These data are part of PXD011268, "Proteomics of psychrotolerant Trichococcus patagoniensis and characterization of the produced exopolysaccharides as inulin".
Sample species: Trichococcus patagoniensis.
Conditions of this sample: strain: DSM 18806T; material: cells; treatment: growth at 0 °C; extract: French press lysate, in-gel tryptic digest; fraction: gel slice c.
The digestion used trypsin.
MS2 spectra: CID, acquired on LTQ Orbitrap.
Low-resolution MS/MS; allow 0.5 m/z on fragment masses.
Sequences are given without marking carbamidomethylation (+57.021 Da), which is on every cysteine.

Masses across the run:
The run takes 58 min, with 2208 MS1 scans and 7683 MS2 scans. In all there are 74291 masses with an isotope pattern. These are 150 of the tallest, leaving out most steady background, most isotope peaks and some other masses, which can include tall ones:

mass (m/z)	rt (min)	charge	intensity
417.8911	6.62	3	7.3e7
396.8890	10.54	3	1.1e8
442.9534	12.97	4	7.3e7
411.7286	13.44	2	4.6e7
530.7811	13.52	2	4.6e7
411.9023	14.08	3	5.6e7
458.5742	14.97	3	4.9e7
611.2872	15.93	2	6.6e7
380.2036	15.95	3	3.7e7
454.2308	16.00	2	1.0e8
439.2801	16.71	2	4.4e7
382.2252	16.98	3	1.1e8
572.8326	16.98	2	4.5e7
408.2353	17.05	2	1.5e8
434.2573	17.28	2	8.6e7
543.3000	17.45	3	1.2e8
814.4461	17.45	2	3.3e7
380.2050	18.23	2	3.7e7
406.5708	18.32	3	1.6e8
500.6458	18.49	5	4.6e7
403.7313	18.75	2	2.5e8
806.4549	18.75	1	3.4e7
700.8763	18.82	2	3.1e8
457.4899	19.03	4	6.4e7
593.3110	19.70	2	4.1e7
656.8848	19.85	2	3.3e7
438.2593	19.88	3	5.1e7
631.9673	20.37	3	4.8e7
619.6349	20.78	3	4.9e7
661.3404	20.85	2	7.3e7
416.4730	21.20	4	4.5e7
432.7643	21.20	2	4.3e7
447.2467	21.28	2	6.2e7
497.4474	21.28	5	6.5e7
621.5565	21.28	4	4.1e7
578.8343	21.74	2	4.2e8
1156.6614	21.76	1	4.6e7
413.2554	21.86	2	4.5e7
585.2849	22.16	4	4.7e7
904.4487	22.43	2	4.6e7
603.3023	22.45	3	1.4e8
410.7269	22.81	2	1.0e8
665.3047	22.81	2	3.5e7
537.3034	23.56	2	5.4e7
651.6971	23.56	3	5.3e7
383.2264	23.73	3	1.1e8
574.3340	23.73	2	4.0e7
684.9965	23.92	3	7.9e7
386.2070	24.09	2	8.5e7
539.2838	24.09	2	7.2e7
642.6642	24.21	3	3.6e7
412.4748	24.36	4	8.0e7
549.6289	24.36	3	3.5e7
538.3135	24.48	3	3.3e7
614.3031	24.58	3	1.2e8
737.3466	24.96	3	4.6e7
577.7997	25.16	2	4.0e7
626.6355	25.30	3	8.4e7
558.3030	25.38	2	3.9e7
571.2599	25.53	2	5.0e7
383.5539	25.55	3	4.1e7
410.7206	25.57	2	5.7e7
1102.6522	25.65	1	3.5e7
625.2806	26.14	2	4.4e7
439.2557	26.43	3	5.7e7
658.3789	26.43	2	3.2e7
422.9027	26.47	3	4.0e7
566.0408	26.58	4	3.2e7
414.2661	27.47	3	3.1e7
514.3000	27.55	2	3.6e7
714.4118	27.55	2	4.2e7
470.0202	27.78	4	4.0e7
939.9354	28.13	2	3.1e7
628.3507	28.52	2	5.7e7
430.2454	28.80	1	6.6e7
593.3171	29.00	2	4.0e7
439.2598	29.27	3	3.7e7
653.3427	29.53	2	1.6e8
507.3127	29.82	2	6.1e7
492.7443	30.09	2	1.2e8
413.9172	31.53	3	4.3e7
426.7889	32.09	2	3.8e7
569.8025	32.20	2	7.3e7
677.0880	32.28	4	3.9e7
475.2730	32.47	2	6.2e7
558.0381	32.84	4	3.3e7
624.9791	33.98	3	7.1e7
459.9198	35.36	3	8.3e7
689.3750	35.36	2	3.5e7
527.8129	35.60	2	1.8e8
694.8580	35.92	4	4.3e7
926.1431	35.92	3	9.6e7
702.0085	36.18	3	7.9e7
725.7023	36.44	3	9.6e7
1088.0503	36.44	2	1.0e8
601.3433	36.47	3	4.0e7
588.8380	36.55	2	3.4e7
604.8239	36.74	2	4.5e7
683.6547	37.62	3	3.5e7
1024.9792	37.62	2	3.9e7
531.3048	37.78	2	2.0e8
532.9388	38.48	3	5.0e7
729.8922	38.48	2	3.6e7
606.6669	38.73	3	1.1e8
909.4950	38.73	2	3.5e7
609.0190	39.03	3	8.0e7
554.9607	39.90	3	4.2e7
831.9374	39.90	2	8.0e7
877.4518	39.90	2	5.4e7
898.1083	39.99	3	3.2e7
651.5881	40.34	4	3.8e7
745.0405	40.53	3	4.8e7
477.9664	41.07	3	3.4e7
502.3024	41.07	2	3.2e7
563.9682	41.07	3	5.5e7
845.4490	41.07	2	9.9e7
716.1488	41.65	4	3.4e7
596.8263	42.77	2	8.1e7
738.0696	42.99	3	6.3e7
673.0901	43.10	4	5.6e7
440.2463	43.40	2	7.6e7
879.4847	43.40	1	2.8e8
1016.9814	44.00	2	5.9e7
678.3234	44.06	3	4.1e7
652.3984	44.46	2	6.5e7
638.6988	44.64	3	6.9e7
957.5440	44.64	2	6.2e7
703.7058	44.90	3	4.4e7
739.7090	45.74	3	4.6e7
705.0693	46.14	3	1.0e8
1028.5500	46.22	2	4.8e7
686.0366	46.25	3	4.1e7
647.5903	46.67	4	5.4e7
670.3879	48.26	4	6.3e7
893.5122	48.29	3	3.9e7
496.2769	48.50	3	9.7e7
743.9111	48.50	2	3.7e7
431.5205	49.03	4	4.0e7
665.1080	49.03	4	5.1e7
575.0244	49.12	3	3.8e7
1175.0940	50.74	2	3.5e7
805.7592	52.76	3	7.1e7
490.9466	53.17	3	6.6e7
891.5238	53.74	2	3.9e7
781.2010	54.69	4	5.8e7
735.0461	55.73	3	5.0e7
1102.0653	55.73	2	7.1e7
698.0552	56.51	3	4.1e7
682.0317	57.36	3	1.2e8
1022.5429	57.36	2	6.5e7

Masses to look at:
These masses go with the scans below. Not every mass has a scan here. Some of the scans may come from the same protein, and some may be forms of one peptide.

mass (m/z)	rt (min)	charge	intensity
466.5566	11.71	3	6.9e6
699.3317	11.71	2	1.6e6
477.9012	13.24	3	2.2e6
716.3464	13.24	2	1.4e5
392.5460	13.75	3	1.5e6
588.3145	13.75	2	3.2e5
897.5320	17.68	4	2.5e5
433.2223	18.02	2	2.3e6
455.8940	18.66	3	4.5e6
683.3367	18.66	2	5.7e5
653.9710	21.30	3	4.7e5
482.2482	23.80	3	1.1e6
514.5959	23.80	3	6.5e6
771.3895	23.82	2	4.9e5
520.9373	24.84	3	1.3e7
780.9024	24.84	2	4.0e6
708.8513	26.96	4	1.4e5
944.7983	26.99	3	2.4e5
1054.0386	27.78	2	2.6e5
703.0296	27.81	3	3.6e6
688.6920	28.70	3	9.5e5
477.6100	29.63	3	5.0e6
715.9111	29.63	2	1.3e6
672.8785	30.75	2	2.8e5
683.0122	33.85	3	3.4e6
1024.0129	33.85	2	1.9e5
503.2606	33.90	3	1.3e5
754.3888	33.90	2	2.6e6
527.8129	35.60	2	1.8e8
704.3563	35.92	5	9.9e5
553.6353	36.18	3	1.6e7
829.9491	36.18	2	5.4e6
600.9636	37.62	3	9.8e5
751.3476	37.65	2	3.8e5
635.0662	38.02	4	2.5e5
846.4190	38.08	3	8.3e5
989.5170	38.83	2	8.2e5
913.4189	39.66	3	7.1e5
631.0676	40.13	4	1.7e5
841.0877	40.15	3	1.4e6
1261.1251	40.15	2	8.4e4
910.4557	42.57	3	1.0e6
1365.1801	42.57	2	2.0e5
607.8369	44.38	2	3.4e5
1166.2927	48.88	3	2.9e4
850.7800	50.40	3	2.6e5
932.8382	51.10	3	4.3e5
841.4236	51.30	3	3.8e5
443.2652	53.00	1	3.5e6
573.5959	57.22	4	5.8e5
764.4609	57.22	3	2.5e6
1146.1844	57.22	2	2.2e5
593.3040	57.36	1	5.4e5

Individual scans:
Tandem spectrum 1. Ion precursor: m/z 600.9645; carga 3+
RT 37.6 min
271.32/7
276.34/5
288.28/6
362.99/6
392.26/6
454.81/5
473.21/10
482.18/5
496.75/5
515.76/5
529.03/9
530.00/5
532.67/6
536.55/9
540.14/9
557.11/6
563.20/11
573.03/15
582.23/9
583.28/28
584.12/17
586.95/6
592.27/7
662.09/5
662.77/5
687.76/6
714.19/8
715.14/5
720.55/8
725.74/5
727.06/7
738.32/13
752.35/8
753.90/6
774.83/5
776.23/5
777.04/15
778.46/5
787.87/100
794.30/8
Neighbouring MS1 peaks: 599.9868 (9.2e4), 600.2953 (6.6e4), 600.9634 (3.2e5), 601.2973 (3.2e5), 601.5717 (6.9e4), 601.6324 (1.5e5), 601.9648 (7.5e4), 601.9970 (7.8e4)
Proposed sequence: no confident match

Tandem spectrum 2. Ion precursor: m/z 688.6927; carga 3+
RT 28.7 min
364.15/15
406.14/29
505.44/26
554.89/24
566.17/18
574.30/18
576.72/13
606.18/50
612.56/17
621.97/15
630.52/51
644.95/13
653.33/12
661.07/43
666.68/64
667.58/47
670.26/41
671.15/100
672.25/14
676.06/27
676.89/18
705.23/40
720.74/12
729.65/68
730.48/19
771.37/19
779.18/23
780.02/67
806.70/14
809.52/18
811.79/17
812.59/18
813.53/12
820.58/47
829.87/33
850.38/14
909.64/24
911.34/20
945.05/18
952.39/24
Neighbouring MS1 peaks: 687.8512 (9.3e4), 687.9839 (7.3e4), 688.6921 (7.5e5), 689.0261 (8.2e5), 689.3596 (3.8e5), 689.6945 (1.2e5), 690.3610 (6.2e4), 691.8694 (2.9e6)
Proposed sequence: IVRDFAATEGAEVVTVCAR (good)
Annotation: y3 (406.14), y4 (505.44), b11++ (566.17), y5 (606.18), b12-H2O++ (621.97), b12++ (630.52), y6 (705.23), b14++ (729.65), b15-H2O++ (771.37), b16++ (829.87)

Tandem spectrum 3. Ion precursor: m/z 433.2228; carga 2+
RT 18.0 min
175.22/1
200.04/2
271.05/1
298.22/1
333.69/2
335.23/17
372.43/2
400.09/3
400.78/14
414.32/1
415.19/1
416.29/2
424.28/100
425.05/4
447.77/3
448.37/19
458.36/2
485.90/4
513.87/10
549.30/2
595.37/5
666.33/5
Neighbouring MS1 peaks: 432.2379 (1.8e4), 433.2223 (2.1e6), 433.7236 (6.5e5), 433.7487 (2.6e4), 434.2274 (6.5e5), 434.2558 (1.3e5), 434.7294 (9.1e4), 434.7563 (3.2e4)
Proposed sequence: QAAFICR (firm)
Annotation: y2 (335.23), b4-H2O (400.09), precursor-H2O++ (424.28), y3 (448.37), y4 (595.37), y5 (666.33)

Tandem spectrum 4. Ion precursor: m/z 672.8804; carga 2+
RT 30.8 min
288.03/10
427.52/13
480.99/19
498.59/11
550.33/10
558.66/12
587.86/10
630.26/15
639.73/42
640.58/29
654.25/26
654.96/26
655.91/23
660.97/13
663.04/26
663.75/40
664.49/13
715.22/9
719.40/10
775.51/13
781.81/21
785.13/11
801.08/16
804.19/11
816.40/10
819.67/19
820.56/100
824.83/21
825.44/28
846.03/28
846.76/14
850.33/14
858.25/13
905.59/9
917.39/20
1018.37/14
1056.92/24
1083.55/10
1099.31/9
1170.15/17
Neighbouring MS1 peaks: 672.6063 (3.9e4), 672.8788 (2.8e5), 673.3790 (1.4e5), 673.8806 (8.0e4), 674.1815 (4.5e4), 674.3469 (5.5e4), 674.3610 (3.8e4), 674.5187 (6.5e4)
Proposed sequence: GGIVTASETQLLR (firm)
Annotation: y2 (288.03), y5 (630.26), precursor-H2O++ (663.75), b8 (715.22), b9 (816.40), y8 (917.39), y9 (1018.37)

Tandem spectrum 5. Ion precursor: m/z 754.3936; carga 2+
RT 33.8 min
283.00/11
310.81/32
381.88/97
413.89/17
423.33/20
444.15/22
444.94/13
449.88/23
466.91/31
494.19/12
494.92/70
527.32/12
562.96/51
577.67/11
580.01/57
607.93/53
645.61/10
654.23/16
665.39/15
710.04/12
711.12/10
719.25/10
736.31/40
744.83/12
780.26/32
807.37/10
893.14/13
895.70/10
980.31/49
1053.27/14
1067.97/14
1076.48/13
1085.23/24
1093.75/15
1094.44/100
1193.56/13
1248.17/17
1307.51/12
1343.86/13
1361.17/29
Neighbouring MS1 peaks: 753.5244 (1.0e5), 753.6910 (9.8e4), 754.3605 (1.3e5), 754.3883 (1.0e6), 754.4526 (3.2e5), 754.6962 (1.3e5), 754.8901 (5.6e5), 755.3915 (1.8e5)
Proposed sequence: AENVNSLDELYIK (firm)
Annotation: b4 (413.89), y11++ (654.23), y5 (665.39), b7-H2O (710.04), y6 (780.26), y7 (893.14), y8 (980.31), b10 (1085.23), y9 (1094.44), y10 (1193.56), b11 (1248.17), y11 (1307.51)

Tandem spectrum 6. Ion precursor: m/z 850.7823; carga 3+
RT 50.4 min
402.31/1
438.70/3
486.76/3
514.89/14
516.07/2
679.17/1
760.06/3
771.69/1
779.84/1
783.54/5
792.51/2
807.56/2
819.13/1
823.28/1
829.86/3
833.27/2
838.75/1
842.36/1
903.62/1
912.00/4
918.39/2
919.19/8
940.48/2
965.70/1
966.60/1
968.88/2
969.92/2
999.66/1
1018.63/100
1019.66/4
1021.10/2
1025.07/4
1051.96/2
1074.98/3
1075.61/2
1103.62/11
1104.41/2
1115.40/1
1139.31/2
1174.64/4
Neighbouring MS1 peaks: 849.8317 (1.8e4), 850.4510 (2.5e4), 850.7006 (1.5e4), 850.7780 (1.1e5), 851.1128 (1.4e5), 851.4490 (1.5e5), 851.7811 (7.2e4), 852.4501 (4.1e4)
Proposed sequence: AMAAGIPGIQVDGMDMLAVYAVTKK (good)
Annotation: y14+++ (514.89), y22+++ (760.06), y23+++ (783.54), y19++ (1018.63), y20++ (1074.98), y21++ (1103.62), y22++ (1139.31), y23++ (1174.64)

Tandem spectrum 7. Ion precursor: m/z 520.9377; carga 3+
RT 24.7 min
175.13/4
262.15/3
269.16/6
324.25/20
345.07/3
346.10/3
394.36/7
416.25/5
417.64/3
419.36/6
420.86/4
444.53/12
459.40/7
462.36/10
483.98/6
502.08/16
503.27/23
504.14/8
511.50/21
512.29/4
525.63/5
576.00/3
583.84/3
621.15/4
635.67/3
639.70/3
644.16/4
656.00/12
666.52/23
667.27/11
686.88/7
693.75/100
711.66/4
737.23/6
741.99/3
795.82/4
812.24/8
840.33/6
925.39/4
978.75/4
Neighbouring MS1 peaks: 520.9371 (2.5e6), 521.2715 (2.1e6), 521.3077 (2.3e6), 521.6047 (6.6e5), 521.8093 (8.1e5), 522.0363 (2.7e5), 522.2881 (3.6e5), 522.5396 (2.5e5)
Proposed sequence: SSGYQILTYESGKK (firm)
Annotation: b2 (175.13), y4 (419.36), y10++ (583.84), y12++ (693.75), y8 (925.39)

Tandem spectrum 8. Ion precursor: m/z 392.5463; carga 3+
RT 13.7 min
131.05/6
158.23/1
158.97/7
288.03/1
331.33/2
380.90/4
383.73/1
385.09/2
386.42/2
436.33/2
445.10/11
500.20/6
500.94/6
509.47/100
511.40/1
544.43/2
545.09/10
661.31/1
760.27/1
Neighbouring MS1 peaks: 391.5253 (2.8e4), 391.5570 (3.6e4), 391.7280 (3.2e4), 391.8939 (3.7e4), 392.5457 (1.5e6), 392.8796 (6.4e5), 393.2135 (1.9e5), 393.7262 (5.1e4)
Proposed sequence: SAEQVMINKR (firm)
Annotation: a2 (131.05), b2 (158.97), y6++ (380.90), y7++ (445.10), y8-H2O++ (500.20), y8++ (509.47), y9++ (545.09), y5 (661.31)

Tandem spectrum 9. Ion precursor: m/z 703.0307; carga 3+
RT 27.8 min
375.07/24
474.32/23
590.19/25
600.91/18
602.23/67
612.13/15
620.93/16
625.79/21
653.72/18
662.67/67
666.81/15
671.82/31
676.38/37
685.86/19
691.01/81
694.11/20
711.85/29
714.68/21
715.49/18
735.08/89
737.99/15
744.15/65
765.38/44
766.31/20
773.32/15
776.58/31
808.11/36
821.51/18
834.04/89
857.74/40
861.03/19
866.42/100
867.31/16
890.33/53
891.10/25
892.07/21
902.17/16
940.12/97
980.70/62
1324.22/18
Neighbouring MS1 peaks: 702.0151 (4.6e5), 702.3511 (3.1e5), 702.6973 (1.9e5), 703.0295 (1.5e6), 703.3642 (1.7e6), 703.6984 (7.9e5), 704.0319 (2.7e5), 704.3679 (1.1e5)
Proposed sequence: EVVLDEATAANKTYGAVAER (firm)
Annotation: y3 (375.07), y4 (474.32), y11++ (590.19), y6 (602.23), y12++ (625.79), b13++ (671.82), y13++ (676.38), y14++ (711.85), y7 (765.38), y7 iso1 (766.31), b15-NH3++ or b15-H2O++ (773.32), y15++ (776.58), y16++ (834.04), y8 (866.42), y8 iso1 (867.31), y17++ (890.33), y18++ (940.12)

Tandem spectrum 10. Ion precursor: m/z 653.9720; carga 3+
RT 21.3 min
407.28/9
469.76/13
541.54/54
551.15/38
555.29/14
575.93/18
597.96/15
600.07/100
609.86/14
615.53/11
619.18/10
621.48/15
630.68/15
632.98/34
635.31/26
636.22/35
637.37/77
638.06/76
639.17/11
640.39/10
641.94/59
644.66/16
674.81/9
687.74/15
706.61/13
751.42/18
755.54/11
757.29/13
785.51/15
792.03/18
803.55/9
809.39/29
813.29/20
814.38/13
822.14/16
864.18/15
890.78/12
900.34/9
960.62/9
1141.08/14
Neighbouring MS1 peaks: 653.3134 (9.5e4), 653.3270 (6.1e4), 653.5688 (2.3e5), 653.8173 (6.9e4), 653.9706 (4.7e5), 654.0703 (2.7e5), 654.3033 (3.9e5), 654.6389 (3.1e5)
Proposed sequence: no peptide assigned

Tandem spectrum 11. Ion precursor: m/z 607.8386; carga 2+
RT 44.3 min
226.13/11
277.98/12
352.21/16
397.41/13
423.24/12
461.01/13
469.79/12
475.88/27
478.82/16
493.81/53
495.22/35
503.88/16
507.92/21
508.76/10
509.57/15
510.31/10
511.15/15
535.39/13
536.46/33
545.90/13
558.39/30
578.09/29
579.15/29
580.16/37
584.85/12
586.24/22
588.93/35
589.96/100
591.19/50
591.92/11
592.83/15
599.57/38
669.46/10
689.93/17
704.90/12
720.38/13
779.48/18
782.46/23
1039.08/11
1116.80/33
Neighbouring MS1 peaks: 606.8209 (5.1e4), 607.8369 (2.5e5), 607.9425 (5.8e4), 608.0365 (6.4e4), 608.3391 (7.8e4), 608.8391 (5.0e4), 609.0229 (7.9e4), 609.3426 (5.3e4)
Proposed sequence: no reliable match

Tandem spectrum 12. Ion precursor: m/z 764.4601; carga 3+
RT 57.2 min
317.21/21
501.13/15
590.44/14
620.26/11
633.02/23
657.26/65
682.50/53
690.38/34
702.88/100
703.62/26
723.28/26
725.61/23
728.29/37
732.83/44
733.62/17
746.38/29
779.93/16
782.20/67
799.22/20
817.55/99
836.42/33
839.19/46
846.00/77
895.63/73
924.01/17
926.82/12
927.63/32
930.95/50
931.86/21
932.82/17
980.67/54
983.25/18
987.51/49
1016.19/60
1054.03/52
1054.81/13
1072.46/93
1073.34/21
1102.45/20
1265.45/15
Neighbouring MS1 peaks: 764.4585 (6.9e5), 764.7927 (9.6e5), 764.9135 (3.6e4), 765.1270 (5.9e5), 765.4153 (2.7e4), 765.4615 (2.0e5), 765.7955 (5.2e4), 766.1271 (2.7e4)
Proposed sequence: ALPPQIIIGAQYVQAAGVALGLK (firm)
Annotation: y3 (317.21), y5 (501.13), b6 (620.26), y7 (657.26), y15++ (723.28), y8 (728.29), y16++ (779.93), b15++ (782.20), y9 (799.22), y17++ (836.42), y10 (927.63), y21++ (1054.03), b11 (1102.45), b12 (1265.45)

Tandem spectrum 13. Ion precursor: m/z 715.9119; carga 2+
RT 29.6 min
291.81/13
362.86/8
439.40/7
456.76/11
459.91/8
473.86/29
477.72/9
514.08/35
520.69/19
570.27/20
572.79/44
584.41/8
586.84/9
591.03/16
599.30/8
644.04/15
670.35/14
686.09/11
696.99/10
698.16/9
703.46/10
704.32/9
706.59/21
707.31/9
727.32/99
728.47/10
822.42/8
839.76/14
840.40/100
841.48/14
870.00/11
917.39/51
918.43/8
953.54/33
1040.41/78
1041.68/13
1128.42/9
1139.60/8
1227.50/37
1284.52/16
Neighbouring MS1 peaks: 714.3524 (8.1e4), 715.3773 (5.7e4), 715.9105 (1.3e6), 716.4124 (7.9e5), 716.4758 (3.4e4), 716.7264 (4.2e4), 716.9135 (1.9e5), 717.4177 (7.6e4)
Proposed sequence: SGFVSIIGRPNVGK (firm)
Annotation: b3 (291.81), b5-H2O (459.91), y5 (514.08), y10++ (520.69), y11++ (570.27), b6 (591.03), y12++ (644.04), y6 (670.35), b7-H2O (686.09), precursor-H2O++ (706.59), y7 (727.32), y7 iso1 (728.47), y8 (840.40), y8 iso1 (841.48), b9 (917.39), b9 iso1 (918.43), y9 (953.54), y10 (1040.41), b11 (1128.42), y11 (1139.60), b12 (1227.50), b13 (1284.52)

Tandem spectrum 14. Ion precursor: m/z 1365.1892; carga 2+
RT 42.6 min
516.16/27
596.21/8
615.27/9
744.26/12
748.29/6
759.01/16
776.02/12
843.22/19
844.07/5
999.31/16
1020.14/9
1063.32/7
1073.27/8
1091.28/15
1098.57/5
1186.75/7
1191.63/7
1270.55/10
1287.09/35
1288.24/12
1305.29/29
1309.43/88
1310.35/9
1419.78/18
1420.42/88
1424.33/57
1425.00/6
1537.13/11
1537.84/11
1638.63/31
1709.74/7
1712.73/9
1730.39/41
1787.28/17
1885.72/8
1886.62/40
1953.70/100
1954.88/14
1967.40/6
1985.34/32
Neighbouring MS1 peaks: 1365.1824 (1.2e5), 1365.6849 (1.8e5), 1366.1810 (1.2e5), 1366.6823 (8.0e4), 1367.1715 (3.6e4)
Proposed sequence: AGVEAANYPFATIDPNVGVVEVPDER (firm)
Annotation: y4 (516.16), b7-NH3 (596.21), y5 (615.27), y6 (744.26), a8 (748.29), b8-NH3 (759.01), b8 (776.02), y7 (843.22), y7 iso1 (844.07), y9 (999.31), b10 (1020.14), a11 (1063.32), b11-H2O (1073.27), b11 (1091.28), y10 (1098.57), y22++ (1186.75), b13 (1305.29), y12 (1309.43), y12 iso1 (1310.35), b14 (1420.42), y13 (1424.33), y14 (1537.84), y15 (1638.63), y16 (1709.74), b17-H2O (1712.73), b17 (1730.39), b19 (1886.62), y18 (1953.70), y18 iso1 (1954.88)

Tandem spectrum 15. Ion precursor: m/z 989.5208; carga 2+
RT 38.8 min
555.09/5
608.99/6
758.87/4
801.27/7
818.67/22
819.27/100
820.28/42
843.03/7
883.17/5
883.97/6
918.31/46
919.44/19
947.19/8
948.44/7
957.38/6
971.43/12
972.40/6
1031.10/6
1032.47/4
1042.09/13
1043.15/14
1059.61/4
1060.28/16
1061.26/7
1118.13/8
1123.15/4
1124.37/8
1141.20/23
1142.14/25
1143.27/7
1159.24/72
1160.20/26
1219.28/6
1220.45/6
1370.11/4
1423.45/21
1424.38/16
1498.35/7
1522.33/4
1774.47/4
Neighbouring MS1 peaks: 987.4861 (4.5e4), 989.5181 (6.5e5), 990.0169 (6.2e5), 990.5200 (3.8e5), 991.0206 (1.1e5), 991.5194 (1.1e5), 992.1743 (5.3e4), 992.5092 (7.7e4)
Proposed sequence: VLENVGM[+15.9949]TSIVPIEFEGK (firm)
Annotation: b5 (555.09), y5 (608.99), y7-H2O (801.27), y15++ (818.67), y7 (819.27), y7 iso1 (820.28), b8-NH3 (843.03), y16++ (883.17), y8 (918.31), y8 iso1 (919.44), b9 (947.19), b10-H2O (1042.09), b10-NH3 (1043.15), b10 (1060.28), b10 iso1 (1061.26), b11-H2O (1141.20), b11 (1159.24), b11 iso1 (1160.20), y11 (1219.28), y11 iso1 (1220.45), y13 (1423.45), y13 iso1 (1424.38), b14 (1498.35), b16 (1774.47)

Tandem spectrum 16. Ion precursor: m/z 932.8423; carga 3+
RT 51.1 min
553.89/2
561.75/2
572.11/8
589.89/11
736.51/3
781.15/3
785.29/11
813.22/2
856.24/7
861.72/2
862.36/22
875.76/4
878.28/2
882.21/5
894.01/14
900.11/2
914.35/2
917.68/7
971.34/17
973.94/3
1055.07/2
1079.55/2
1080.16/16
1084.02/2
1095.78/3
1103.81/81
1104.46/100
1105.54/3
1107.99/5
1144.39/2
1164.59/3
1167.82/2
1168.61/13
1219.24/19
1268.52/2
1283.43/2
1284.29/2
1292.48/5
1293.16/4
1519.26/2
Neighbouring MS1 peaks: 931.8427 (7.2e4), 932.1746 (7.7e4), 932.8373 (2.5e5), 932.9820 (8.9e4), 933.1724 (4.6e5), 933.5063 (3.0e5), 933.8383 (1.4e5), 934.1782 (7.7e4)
Proposed sequence: VLFTEPYLNNSQIIVTMADSAIKTK (good)
Annotation: y20+++ (736.51), y23+++ (862.36), y24-H2O+++ (894.01), y24+++ (900.11), y17++ (917.68), y20++ (1104.46), y11 (1164.59), y21++ (1168.61), y22++ (1219.24), y23++ (1292.48)

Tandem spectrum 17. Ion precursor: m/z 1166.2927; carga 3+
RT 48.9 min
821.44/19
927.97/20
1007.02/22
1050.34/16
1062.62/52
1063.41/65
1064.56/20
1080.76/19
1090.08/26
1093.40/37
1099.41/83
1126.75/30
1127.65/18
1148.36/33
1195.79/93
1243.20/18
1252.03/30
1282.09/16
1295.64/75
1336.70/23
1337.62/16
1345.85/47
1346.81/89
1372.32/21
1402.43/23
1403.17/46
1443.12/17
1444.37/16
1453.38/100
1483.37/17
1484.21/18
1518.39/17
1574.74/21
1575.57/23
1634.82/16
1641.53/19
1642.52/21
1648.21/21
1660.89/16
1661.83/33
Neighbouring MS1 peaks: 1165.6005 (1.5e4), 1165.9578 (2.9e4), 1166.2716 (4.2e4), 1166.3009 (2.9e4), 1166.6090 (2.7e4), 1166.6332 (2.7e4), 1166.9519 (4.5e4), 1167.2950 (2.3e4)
Proposed sequence: SIFNETLTSLHEGLVNKEFSSVELTQAAFKR with an M+1 precursor (good)
Annotation: y7 or b15++ (821.44), y16++ (927.97), b18++ (1007.02), y28+++ (1050.34), y19++ (1062.62), y9 (1063.41), y9 iso1 (1064.56), b19++ (1080.76), y29+++ (1099.41), y21++ (1195.79), y22++ (1252.03), b23++ (1282.09), y23++ (1295.64), y12 (1336.70), y12 iso1 (1337.62), y24++ (1345.85), y25++ (1403.17), y26++ (1453.38), y28++ (1574.74), b15 (1641.53), b15 iso1 (1642.52), y29++ (1648.21), b30++ (1661.83)

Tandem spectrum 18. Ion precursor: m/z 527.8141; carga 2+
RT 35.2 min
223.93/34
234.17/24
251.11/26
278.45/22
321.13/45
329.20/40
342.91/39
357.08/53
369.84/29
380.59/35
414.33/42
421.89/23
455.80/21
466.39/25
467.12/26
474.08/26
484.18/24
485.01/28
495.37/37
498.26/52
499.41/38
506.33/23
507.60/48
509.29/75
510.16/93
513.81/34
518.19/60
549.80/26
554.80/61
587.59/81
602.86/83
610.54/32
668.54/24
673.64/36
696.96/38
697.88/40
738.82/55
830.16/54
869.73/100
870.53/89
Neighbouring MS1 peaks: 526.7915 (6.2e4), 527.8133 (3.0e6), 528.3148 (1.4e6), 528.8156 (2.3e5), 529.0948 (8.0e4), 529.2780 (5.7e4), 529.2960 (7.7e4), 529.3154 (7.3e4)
Proposed sequence: no confident match

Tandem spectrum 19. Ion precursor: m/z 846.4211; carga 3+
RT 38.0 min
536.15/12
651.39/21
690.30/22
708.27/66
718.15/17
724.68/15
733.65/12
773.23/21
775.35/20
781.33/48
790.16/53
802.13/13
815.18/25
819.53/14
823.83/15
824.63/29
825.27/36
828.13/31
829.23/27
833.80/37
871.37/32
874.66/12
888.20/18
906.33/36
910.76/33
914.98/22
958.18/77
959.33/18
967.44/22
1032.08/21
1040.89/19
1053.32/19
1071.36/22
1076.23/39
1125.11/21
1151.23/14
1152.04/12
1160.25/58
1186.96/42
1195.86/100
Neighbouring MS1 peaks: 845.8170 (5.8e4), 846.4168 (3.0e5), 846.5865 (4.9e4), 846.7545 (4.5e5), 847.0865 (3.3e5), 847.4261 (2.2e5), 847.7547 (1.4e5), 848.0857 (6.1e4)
Proposed sequence: GFIRAETVSYNDLLSYGSM[+15.9949]QAAK (firm)
Annotation: y6 (651.39), y7-H2O (690.30), y7 (708.27), b7 (775.35), b14++ (790.16), b15++ (833.80), y8 (871.37), y9 (958.18), y9 iso1 (959.33), y10 (1071.36), b20++ (1125.11), b21++ (1160.25), b22++ (1195.86)

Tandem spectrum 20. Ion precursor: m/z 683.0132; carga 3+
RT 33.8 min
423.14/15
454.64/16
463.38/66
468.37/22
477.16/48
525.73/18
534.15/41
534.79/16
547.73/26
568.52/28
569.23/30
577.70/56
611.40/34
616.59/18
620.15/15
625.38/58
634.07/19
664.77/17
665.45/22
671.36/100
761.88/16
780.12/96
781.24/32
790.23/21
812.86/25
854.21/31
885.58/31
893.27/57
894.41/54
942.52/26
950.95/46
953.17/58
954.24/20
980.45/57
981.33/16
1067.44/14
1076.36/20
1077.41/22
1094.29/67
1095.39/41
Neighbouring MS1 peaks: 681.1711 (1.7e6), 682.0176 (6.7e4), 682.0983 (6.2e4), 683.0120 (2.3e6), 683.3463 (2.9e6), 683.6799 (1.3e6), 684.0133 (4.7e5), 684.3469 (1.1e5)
Compared with scan 5, this peptide measures about 539.25 Da heavier. Shared peaks include scan 5's y6, y7, y8 and y9. Shifted by that mass: scan 5's b4 to 953.17 (b8 here).
Proposed sequence: YGYRAENVNSLDELYIK (firm)
Annotation: y3 (423.14), b8++ (477.16), b9++ (534.15), y9++ (547.73), b10-H2O++ (568.52), b10++ (577.70), b11++ (634.07), y6 (780.12), y6 iso1 (781.24), b14++ (812.86), b7 (854.21), y7 (893.27), y16++ (942.52), b16++ (950.95), b8 (953.17), b8 iso1 (954.24), y8 (980.45), y8 iso1 (981.33), b9 (1067.44), y9-H2O (1076.36), y9 (1094.29), y9 iso1 (1095.39)

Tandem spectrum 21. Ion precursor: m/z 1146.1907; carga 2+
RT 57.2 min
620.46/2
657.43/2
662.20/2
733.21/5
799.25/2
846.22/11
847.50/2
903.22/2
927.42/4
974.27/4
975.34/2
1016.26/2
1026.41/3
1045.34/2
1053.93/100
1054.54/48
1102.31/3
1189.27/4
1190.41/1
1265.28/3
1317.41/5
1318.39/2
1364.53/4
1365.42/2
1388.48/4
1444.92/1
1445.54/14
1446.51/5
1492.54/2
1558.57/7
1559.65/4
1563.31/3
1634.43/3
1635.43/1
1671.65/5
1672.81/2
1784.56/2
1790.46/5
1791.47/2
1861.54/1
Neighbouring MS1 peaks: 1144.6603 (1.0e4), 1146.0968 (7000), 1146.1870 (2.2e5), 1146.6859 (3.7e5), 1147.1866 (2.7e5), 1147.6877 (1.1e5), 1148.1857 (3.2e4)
The same neutral mass as scan 12, in a different charge state and at about the same time. The peaks in common include that scan's b11, b12, y9, y10 and y21++.
Proposed sequence: ALPPQIIIGAQYVQAAGVALGLK (firm)
Annotation: b7 (733.21), y9 (799.25), b8 (846.22), b9 (903.22), y10 (927.42), b10 (974.27), b10 iso1 (975.34), y11 (1026.41), y21++ (1053.93), b11 (1102.31), y12 (1189.27), y12 iso1 (1190.41), b12 (1265.28), y13 (1317.41), y13 iso1 (1318.39), b13 (1364.53), b13 iso1 (1365.42), y14 (1388.48), y15 (1445.54), y15 iso1 (1446.51), b14 (1492.54), y16 (1558.57), y16 iso1 (1559.65), y17 (1671.65), y17 iso1 (1672.81)

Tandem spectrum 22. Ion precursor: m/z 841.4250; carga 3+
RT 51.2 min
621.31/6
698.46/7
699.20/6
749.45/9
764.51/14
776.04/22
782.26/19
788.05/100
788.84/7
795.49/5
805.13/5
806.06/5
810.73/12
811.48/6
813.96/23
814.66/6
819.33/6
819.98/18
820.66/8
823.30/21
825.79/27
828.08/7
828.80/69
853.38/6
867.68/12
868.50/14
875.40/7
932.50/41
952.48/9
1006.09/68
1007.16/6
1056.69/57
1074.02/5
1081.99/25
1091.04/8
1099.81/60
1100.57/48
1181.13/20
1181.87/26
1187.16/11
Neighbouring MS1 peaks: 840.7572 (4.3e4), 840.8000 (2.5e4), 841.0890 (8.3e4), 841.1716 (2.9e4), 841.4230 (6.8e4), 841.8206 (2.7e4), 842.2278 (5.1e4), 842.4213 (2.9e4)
Proposed sequence: SAYSTFNEVDLVLFM[+15.9949]VNAAEKR with an M+2 precursor (good)
Annotation: y20+++ (788.05), b15++ (867.68), y15++ (875.40), y16++ (932.50), y17++ (1006.09), y18++ (1056.69), y19-H2O++ (1091.04), y19++ (1099.81), y20++ (1181.87)

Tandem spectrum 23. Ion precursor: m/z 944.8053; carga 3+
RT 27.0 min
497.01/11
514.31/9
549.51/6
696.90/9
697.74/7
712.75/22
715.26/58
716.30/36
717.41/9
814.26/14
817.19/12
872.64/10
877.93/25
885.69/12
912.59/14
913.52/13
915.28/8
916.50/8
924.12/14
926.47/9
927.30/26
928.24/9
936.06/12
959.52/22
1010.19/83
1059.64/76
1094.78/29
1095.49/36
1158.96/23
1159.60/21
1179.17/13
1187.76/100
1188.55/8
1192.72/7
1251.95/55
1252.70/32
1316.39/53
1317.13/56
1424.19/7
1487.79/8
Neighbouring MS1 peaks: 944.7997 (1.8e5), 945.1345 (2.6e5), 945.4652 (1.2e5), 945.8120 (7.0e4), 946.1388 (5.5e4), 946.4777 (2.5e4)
Proposed sequence: SLEEGQAVTFSVEEGNRGPQATNVNKA (good)
Annotation: b7 (715.26), b8 (814.26), y17++ (885.69), b9 or b26+++ (915.28), y18++ (959.52), y19++ (1010.19), y20++ (1059.64), y21++ (1095.49), y22++ (1158.96), y23++ (1187.76), b23-H2O++ (1192.72), y24++ (1251.95), y25++ (1317.13)

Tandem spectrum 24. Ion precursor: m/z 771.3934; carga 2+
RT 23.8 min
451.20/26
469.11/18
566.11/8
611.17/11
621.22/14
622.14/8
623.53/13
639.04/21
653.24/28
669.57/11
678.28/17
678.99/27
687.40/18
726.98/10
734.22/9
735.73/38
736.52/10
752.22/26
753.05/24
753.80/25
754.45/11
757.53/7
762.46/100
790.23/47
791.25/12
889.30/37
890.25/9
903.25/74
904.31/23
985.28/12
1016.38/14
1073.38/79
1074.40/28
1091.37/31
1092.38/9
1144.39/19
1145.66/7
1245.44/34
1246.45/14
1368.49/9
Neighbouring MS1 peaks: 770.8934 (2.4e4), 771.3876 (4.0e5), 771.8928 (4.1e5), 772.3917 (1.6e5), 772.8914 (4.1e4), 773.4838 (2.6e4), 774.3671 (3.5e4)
Proposed sequence: APQTAGIIHSDFER (firm)
Annotation: y3 or b5-H2O (451.20), b5 (469.11), y4 (566.11), b7-H2O (621.22), b7 (639.04), y5 (653.24), y12-H2O++ (678.28), y12++ (687.40), b8-H2O (734.22), y13++ (735.73), b8 (752.22), precursor-H2O++ (762.46), y6 (790.23), y6 iso1 (791.25), b9 (889.30), b9 iso1 (890.25), y7 (903.25), y7 iso1 (904.31), y8 (1016.38), y9 (1073.38), b11 (1091.37), b11 iso1 (1092.38), y10 (1144.39), y11 (1245.44), y11 iso1 (1246.45)

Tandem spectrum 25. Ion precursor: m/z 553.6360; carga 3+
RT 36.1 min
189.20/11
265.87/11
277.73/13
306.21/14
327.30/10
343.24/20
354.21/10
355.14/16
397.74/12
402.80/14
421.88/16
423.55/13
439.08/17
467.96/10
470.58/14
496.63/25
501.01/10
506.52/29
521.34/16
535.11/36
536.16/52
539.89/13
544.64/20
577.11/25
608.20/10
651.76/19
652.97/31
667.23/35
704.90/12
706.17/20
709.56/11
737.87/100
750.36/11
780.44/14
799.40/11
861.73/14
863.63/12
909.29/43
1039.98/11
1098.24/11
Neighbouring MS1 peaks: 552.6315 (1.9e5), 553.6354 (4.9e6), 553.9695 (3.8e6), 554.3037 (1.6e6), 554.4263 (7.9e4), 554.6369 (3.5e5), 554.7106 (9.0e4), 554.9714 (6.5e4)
Proposed sequence: LAGLKALLEDEEKTE (firm)
Annotation: y3++ (189.20), b6++ (277.73), b4 (355.14), y8++ (496.63), b6-H2O (536.16), b11++ (577.11), y11++ (652.97), b7 (667.23), b13++ (706.17), y12++ (709.56), y13++ (737.87), y6 (750.36), b8 (780.44), b9 (909.29)

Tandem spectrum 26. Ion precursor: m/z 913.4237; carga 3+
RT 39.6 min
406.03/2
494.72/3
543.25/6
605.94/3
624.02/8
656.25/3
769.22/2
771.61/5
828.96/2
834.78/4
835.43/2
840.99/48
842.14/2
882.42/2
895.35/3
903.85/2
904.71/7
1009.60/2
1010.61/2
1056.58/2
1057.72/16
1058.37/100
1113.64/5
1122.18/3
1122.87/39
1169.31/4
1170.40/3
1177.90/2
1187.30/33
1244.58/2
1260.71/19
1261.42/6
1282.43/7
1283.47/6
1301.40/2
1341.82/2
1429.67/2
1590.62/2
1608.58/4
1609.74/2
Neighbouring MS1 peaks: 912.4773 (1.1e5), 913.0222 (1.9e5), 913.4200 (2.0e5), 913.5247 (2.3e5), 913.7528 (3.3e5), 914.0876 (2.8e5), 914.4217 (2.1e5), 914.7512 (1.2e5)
Proposed sequence: SMFEEPNQTMAEQIAYYEAKETK (good)
Annotation: b7 (835.43), y21+++ (840.99), y17++ (1009.60), y18++ (1058.37), y19-H2O++ (1113.64), y19++ (1122.87), y20++ (1187.30), y21++ (1260.71)

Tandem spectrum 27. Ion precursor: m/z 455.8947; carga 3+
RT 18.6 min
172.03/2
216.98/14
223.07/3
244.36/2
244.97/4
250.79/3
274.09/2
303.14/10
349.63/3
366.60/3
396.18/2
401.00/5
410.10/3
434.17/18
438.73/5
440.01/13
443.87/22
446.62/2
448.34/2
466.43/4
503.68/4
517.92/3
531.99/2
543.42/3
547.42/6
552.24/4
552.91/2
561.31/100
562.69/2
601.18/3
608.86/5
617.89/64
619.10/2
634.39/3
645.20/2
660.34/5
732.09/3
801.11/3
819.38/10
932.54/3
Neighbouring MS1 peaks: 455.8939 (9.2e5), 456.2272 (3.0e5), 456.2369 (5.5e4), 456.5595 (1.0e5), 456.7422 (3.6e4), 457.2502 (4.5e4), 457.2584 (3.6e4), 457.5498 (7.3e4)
Proposed sequence: MIDRESSLMQR (firm)
Annotation: a2 (216.98), y2 (303.14), b6++ (366.60), b7++ (410.10), y3 (434.17), y8++ (503.68), y4 (547.42), y9++ (561.31), y10++ (617.89), y5 (634.39), b5 (645.20), b7 (819.38), b8 (932.54)

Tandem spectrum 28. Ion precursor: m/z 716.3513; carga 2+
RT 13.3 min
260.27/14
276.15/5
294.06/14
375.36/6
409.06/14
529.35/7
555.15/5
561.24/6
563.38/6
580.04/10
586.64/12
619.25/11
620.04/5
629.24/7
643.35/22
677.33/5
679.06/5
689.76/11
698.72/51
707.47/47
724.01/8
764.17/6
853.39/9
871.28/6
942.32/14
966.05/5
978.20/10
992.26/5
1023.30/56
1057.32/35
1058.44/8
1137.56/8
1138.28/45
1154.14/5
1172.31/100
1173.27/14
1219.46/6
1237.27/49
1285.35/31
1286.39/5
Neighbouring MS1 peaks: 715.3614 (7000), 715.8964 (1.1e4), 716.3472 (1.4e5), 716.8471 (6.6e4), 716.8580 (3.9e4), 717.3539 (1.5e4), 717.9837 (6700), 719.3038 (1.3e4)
Proposed sequence: GHVDGNKYADDIK (firm)
Annotation: y2 (260.27), b3-H2O (276.15), b3 (294.06), b4 (409.06), y5 (561.24), b6 (580.04), b11++ (586.64), y11++ (619.25), b12++ (643.35), precursor-H2O++ (707.47), y6 (724.01), b8-H2O (853.39), b8 (871.28), b9 (942.32), y9 (1023.30), b10 (1057.32), b10 iso1 (1058.44), y10 (1138.28), b11-H2O (1154.14), b11 (1172.31), b11 iso1 (1173.27), y11-H2O (1219.46), y11 (1237.27), b12 (1285.35), b12 iso1 (1286.39)

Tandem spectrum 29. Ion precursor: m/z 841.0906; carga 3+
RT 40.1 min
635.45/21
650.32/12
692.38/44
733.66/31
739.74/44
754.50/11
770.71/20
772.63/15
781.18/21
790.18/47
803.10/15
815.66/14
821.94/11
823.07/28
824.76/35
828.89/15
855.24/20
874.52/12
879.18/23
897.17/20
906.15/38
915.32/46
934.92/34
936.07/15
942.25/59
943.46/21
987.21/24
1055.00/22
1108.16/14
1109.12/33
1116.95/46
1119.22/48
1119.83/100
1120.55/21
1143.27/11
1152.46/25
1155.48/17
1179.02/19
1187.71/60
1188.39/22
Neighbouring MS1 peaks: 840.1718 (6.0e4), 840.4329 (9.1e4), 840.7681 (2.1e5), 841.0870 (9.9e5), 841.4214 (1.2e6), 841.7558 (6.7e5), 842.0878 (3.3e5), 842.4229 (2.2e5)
Relative to scan 19, the neutral mass is about 15.99 Da lighter. Moved by the same mass, divided by the ion's charge: scan 19's b20++ to 1116.95, b21++ to 1152.46, y6 to 635.45, y7 to 692.38, y8 to 855.24.
Proposed sequence: GFIRAETVSYNDLLSYGSMQAAK (firm)
Annotation: y6 (635.45), y7 (692.38), b13++ (733.66), y14++ (781.18), y15++ (824.76), y8 (855.24), b8 (874.52), b16++ (915.32), y9 (942.25), b20-H2O++ (1108.16), b20++ (1116.95), b21++ (1152.46), b22++ (1188.39)

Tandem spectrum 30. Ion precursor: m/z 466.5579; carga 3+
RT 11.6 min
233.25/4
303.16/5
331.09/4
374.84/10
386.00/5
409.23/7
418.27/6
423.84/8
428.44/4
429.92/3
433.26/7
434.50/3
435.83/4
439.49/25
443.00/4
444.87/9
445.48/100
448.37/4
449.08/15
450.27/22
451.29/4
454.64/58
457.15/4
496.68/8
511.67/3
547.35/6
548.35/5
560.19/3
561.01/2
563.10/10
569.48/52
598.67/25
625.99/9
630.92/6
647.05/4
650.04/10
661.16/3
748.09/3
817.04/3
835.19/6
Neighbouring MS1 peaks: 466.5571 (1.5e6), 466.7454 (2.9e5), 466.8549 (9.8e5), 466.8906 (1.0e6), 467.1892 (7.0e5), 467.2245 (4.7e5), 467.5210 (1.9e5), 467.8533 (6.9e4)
Proposed sequence: M[+15.9949]IDRESSLM[+15.9949]QR (firm)
Annotation: y2 (303.16), b5++ (331.09), b6++ (374.84), b7++ (418.27), y3 (450.27), y3 iso1 (451.29), y8++ (511.67), y4 (563.10), y9++ (569.48), y10++ (625.99), y5 (650.04), b5 (661.16), b6 (748.09), b7 (835.19)

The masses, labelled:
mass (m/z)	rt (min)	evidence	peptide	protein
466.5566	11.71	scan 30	M[+15.9949]IDRESSLM[+15.9949]QR	Nucleic acid-binding protein (A0A2T5IR17)
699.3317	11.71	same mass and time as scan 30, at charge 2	M[+15.9949]IDRESSLM[+15.9949]QR	Nucleic acid-binding protein (A0A2T5IR17)
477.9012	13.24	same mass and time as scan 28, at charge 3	GHVDGNKYADDIK	Pyruvate dehydrogenase E1 component subunit alpha (A0A2T5IRE5)
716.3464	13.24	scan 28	GHVDGNKYADDIK	Pyruvate dehydrogenase E1 component subunit alpha (A0A2T5IRE5)
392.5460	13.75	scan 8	SAEQVMINKR	LysM repeat protein (A0A2T5ILI9)
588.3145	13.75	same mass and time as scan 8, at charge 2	SAEQVMINKR	LysM repeat protein (A0A2T5ILI9)
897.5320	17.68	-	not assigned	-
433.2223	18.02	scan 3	QAAFICR	Putative oxidoreductase (A0A2T5IN10)
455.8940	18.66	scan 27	MIDRESSLMQR	Nucleic acid-binding protein (A0A2T5IR17)
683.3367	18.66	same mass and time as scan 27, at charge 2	MIDRESSLMQR	Nucleic acid-binding protein (A0A2T5IR17)
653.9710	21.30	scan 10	not assigned	-
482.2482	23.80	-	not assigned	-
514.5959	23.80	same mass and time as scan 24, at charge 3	APQTAGIIHSDFER	ychF
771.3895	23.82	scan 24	APQTAGIIHSDFER	ychF
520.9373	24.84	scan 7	SSGYQILTYESGKK	Zn/Cd-binding protein ZinT (A0A2T5IQG2)
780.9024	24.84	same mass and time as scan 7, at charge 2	SSGYQILTYESGKK	Zn/Cd-binding protein ZinT (A0A2T5IQG2)
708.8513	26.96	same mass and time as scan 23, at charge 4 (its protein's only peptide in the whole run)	SLEEGQAVTFSVEEGNRGPQATNVNKA	Putative cold-shock DNA-binding protein (A0A2T5I8W9) (rests on one peptide)
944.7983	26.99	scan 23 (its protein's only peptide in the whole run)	SLEEGQAVTFSVEEGNRGPQATNVNKA	Putative cold-shock DNA-binding protein (A0A2T5I8W9) (rests on one peptide)
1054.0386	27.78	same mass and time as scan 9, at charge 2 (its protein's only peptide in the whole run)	EVVLDEATAANKTYGAVAER	Putative spermidine/putrescine transport system substrate-binding protein (A0A2T5IIH0) (rests on one peptide)
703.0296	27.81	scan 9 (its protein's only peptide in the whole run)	EVVLDEATAANKTYGAVAER	Putative spermidine/putrescine transport system substrate-binding protein (A0A2T5IIH0) (rests on one peptide)
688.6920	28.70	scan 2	IVRDFAATEGAEVVTVCAR	ychF
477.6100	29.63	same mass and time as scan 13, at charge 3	SGFVSIIGRPNVGK	era
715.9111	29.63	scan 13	SGFVSIIGRPNVGK	era
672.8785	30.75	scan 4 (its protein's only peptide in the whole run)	GGIVTASETQLLR	Replicative DNA helicase loader DnaB (A0A2T5IQX3) (rests on one peptide)
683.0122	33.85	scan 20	YGYRAENVNSLDELYIK	gatA
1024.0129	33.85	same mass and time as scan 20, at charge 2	YGYRAENVNSLDELYIK	gatA
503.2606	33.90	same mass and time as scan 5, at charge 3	AENVNSLDELYIK	gatA
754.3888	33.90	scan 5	AENVNSLDELYIK	gatA
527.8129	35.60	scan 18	not assigned	-
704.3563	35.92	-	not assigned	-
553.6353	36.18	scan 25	LAGLKALLEDEEKTE	Nucleic acid-binding protein (A0A2T5IR17)
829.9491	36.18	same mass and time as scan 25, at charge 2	LAGLKALLEDEEKTE	Nucleic acid-binding protein (A0A2T5IR17)
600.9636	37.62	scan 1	not assigned	-
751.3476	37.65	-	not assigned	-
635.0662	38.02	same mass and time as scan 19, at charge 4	GFIRAETVSYNDLLSYGSM[+15.9949]QAAK	ychF
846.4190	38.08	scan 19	GFIRAETVSYNDLLSYGSM[+15.9949]QAAK	ychF
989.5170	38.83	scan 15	VLENVGM[+15.9949]TSIVPIEFEGK	Carboxynorspermidine dehydrogenase (A0A2T5IAU4)
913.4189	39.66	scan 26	SMFEEPNQTMAEQIAYYEAKETK	Pyruvate dehydrogenase E1 component subunit alpha (A0A2T5IRE5)
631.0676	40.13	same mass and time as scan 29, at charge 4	GFIRAETVSYNDLLSYGSMQAAK	ychF
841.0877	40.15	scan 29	GFIRAETVSYNDLLSYGSMQAAK	ychF
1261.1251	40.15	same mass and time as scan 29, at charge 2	GFIRAETVSYNDLLSYGSMQAAK	ychF
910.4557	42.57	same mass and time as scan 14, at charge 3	AGVEAANYPFATIDPNVGVVEVPDER	ychF
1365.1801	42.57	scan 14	AGVEAANYPFATIDPNVGVVEVPDER	ychF
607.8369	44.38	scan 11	not assigned	-
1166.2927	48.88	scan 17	SIFNETLTSLHEGLVNKEFSSVELTQAAFKR with an M+1 precursor	gatA
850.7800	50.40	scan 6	AMAAGIPGIQVDGMDMLAVYAVTKK	Pyruvate dehydrogenase E1 component subunit alpha (A0A2T5IRE5)
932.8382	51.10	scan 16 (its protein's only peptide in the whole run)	VLFTEPYLNNSQIIVTMADSAIKTK	Amino acid ABC transporter substrate-binding protein (PAAT family) (A0A2T5IR72) (rests on one peptide)
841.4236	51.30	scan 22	SAYSTFNEVDLVLFM[+15.9949]VNAAEKR with an M+2 precursor	era
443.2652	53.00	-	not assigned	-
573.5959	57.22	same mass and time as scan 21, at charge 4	ALPPQIIIGAQYVQAAGVALGLK	Pyruvate dehydrogenase E1 component subunit alpha (A0A2T5IRE5)
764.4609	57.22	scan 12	ALPPQIIIGAQYVQAAGVALGLK	Pyruvate dehydrogenase E1 component subunit alpha (A0A2T5IRE5)
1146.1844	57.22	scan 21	ALPPQIIIGAQYVQAAGVALGLK	Pyruvate dehydrogenase E1 component subunit alpha (A0A2T5IRE5)
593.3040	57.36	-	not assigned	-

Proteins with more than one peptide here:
- Scans 2, 14, 19, 24 and 29: 4 peptides of Ribosome-binding ATPase YchF (ychF, A0A2T5IIE0). These scans cover residues 25-50, 224-242 and 304-340 of its 366 residues.
- Scans 5, 17 and 20: 3 peptides of Glutamyl-tRNA(Gln) amidotransferase subunit A (gatA, A0A2T5IMB0). These scans cover residues 2-32 and 327-343 of its 484 residues.
- Scans 6, 12, 21, 26 and 28: 4 peptides of Pyruvate dehydrogenase E1 component subunit alpha (C8U37_101217, A0A2T5IRE5). These scans cover residues 125-160, 224-248 and 347-369 of its 369 residues.
- Scans 13 and 22: 2 peptides of GTPase Era (era, A0A2T5IKB9). These scans cover residues 9-22 and 81-102 of its 303 residues.
- Scans 25, 27 and 30: 2 peptides of Nucleic acid-binding protein (C8U37_101108, A0A2T5IR17). These scans cover residues 40-50 and 190-204 of its 204 residues.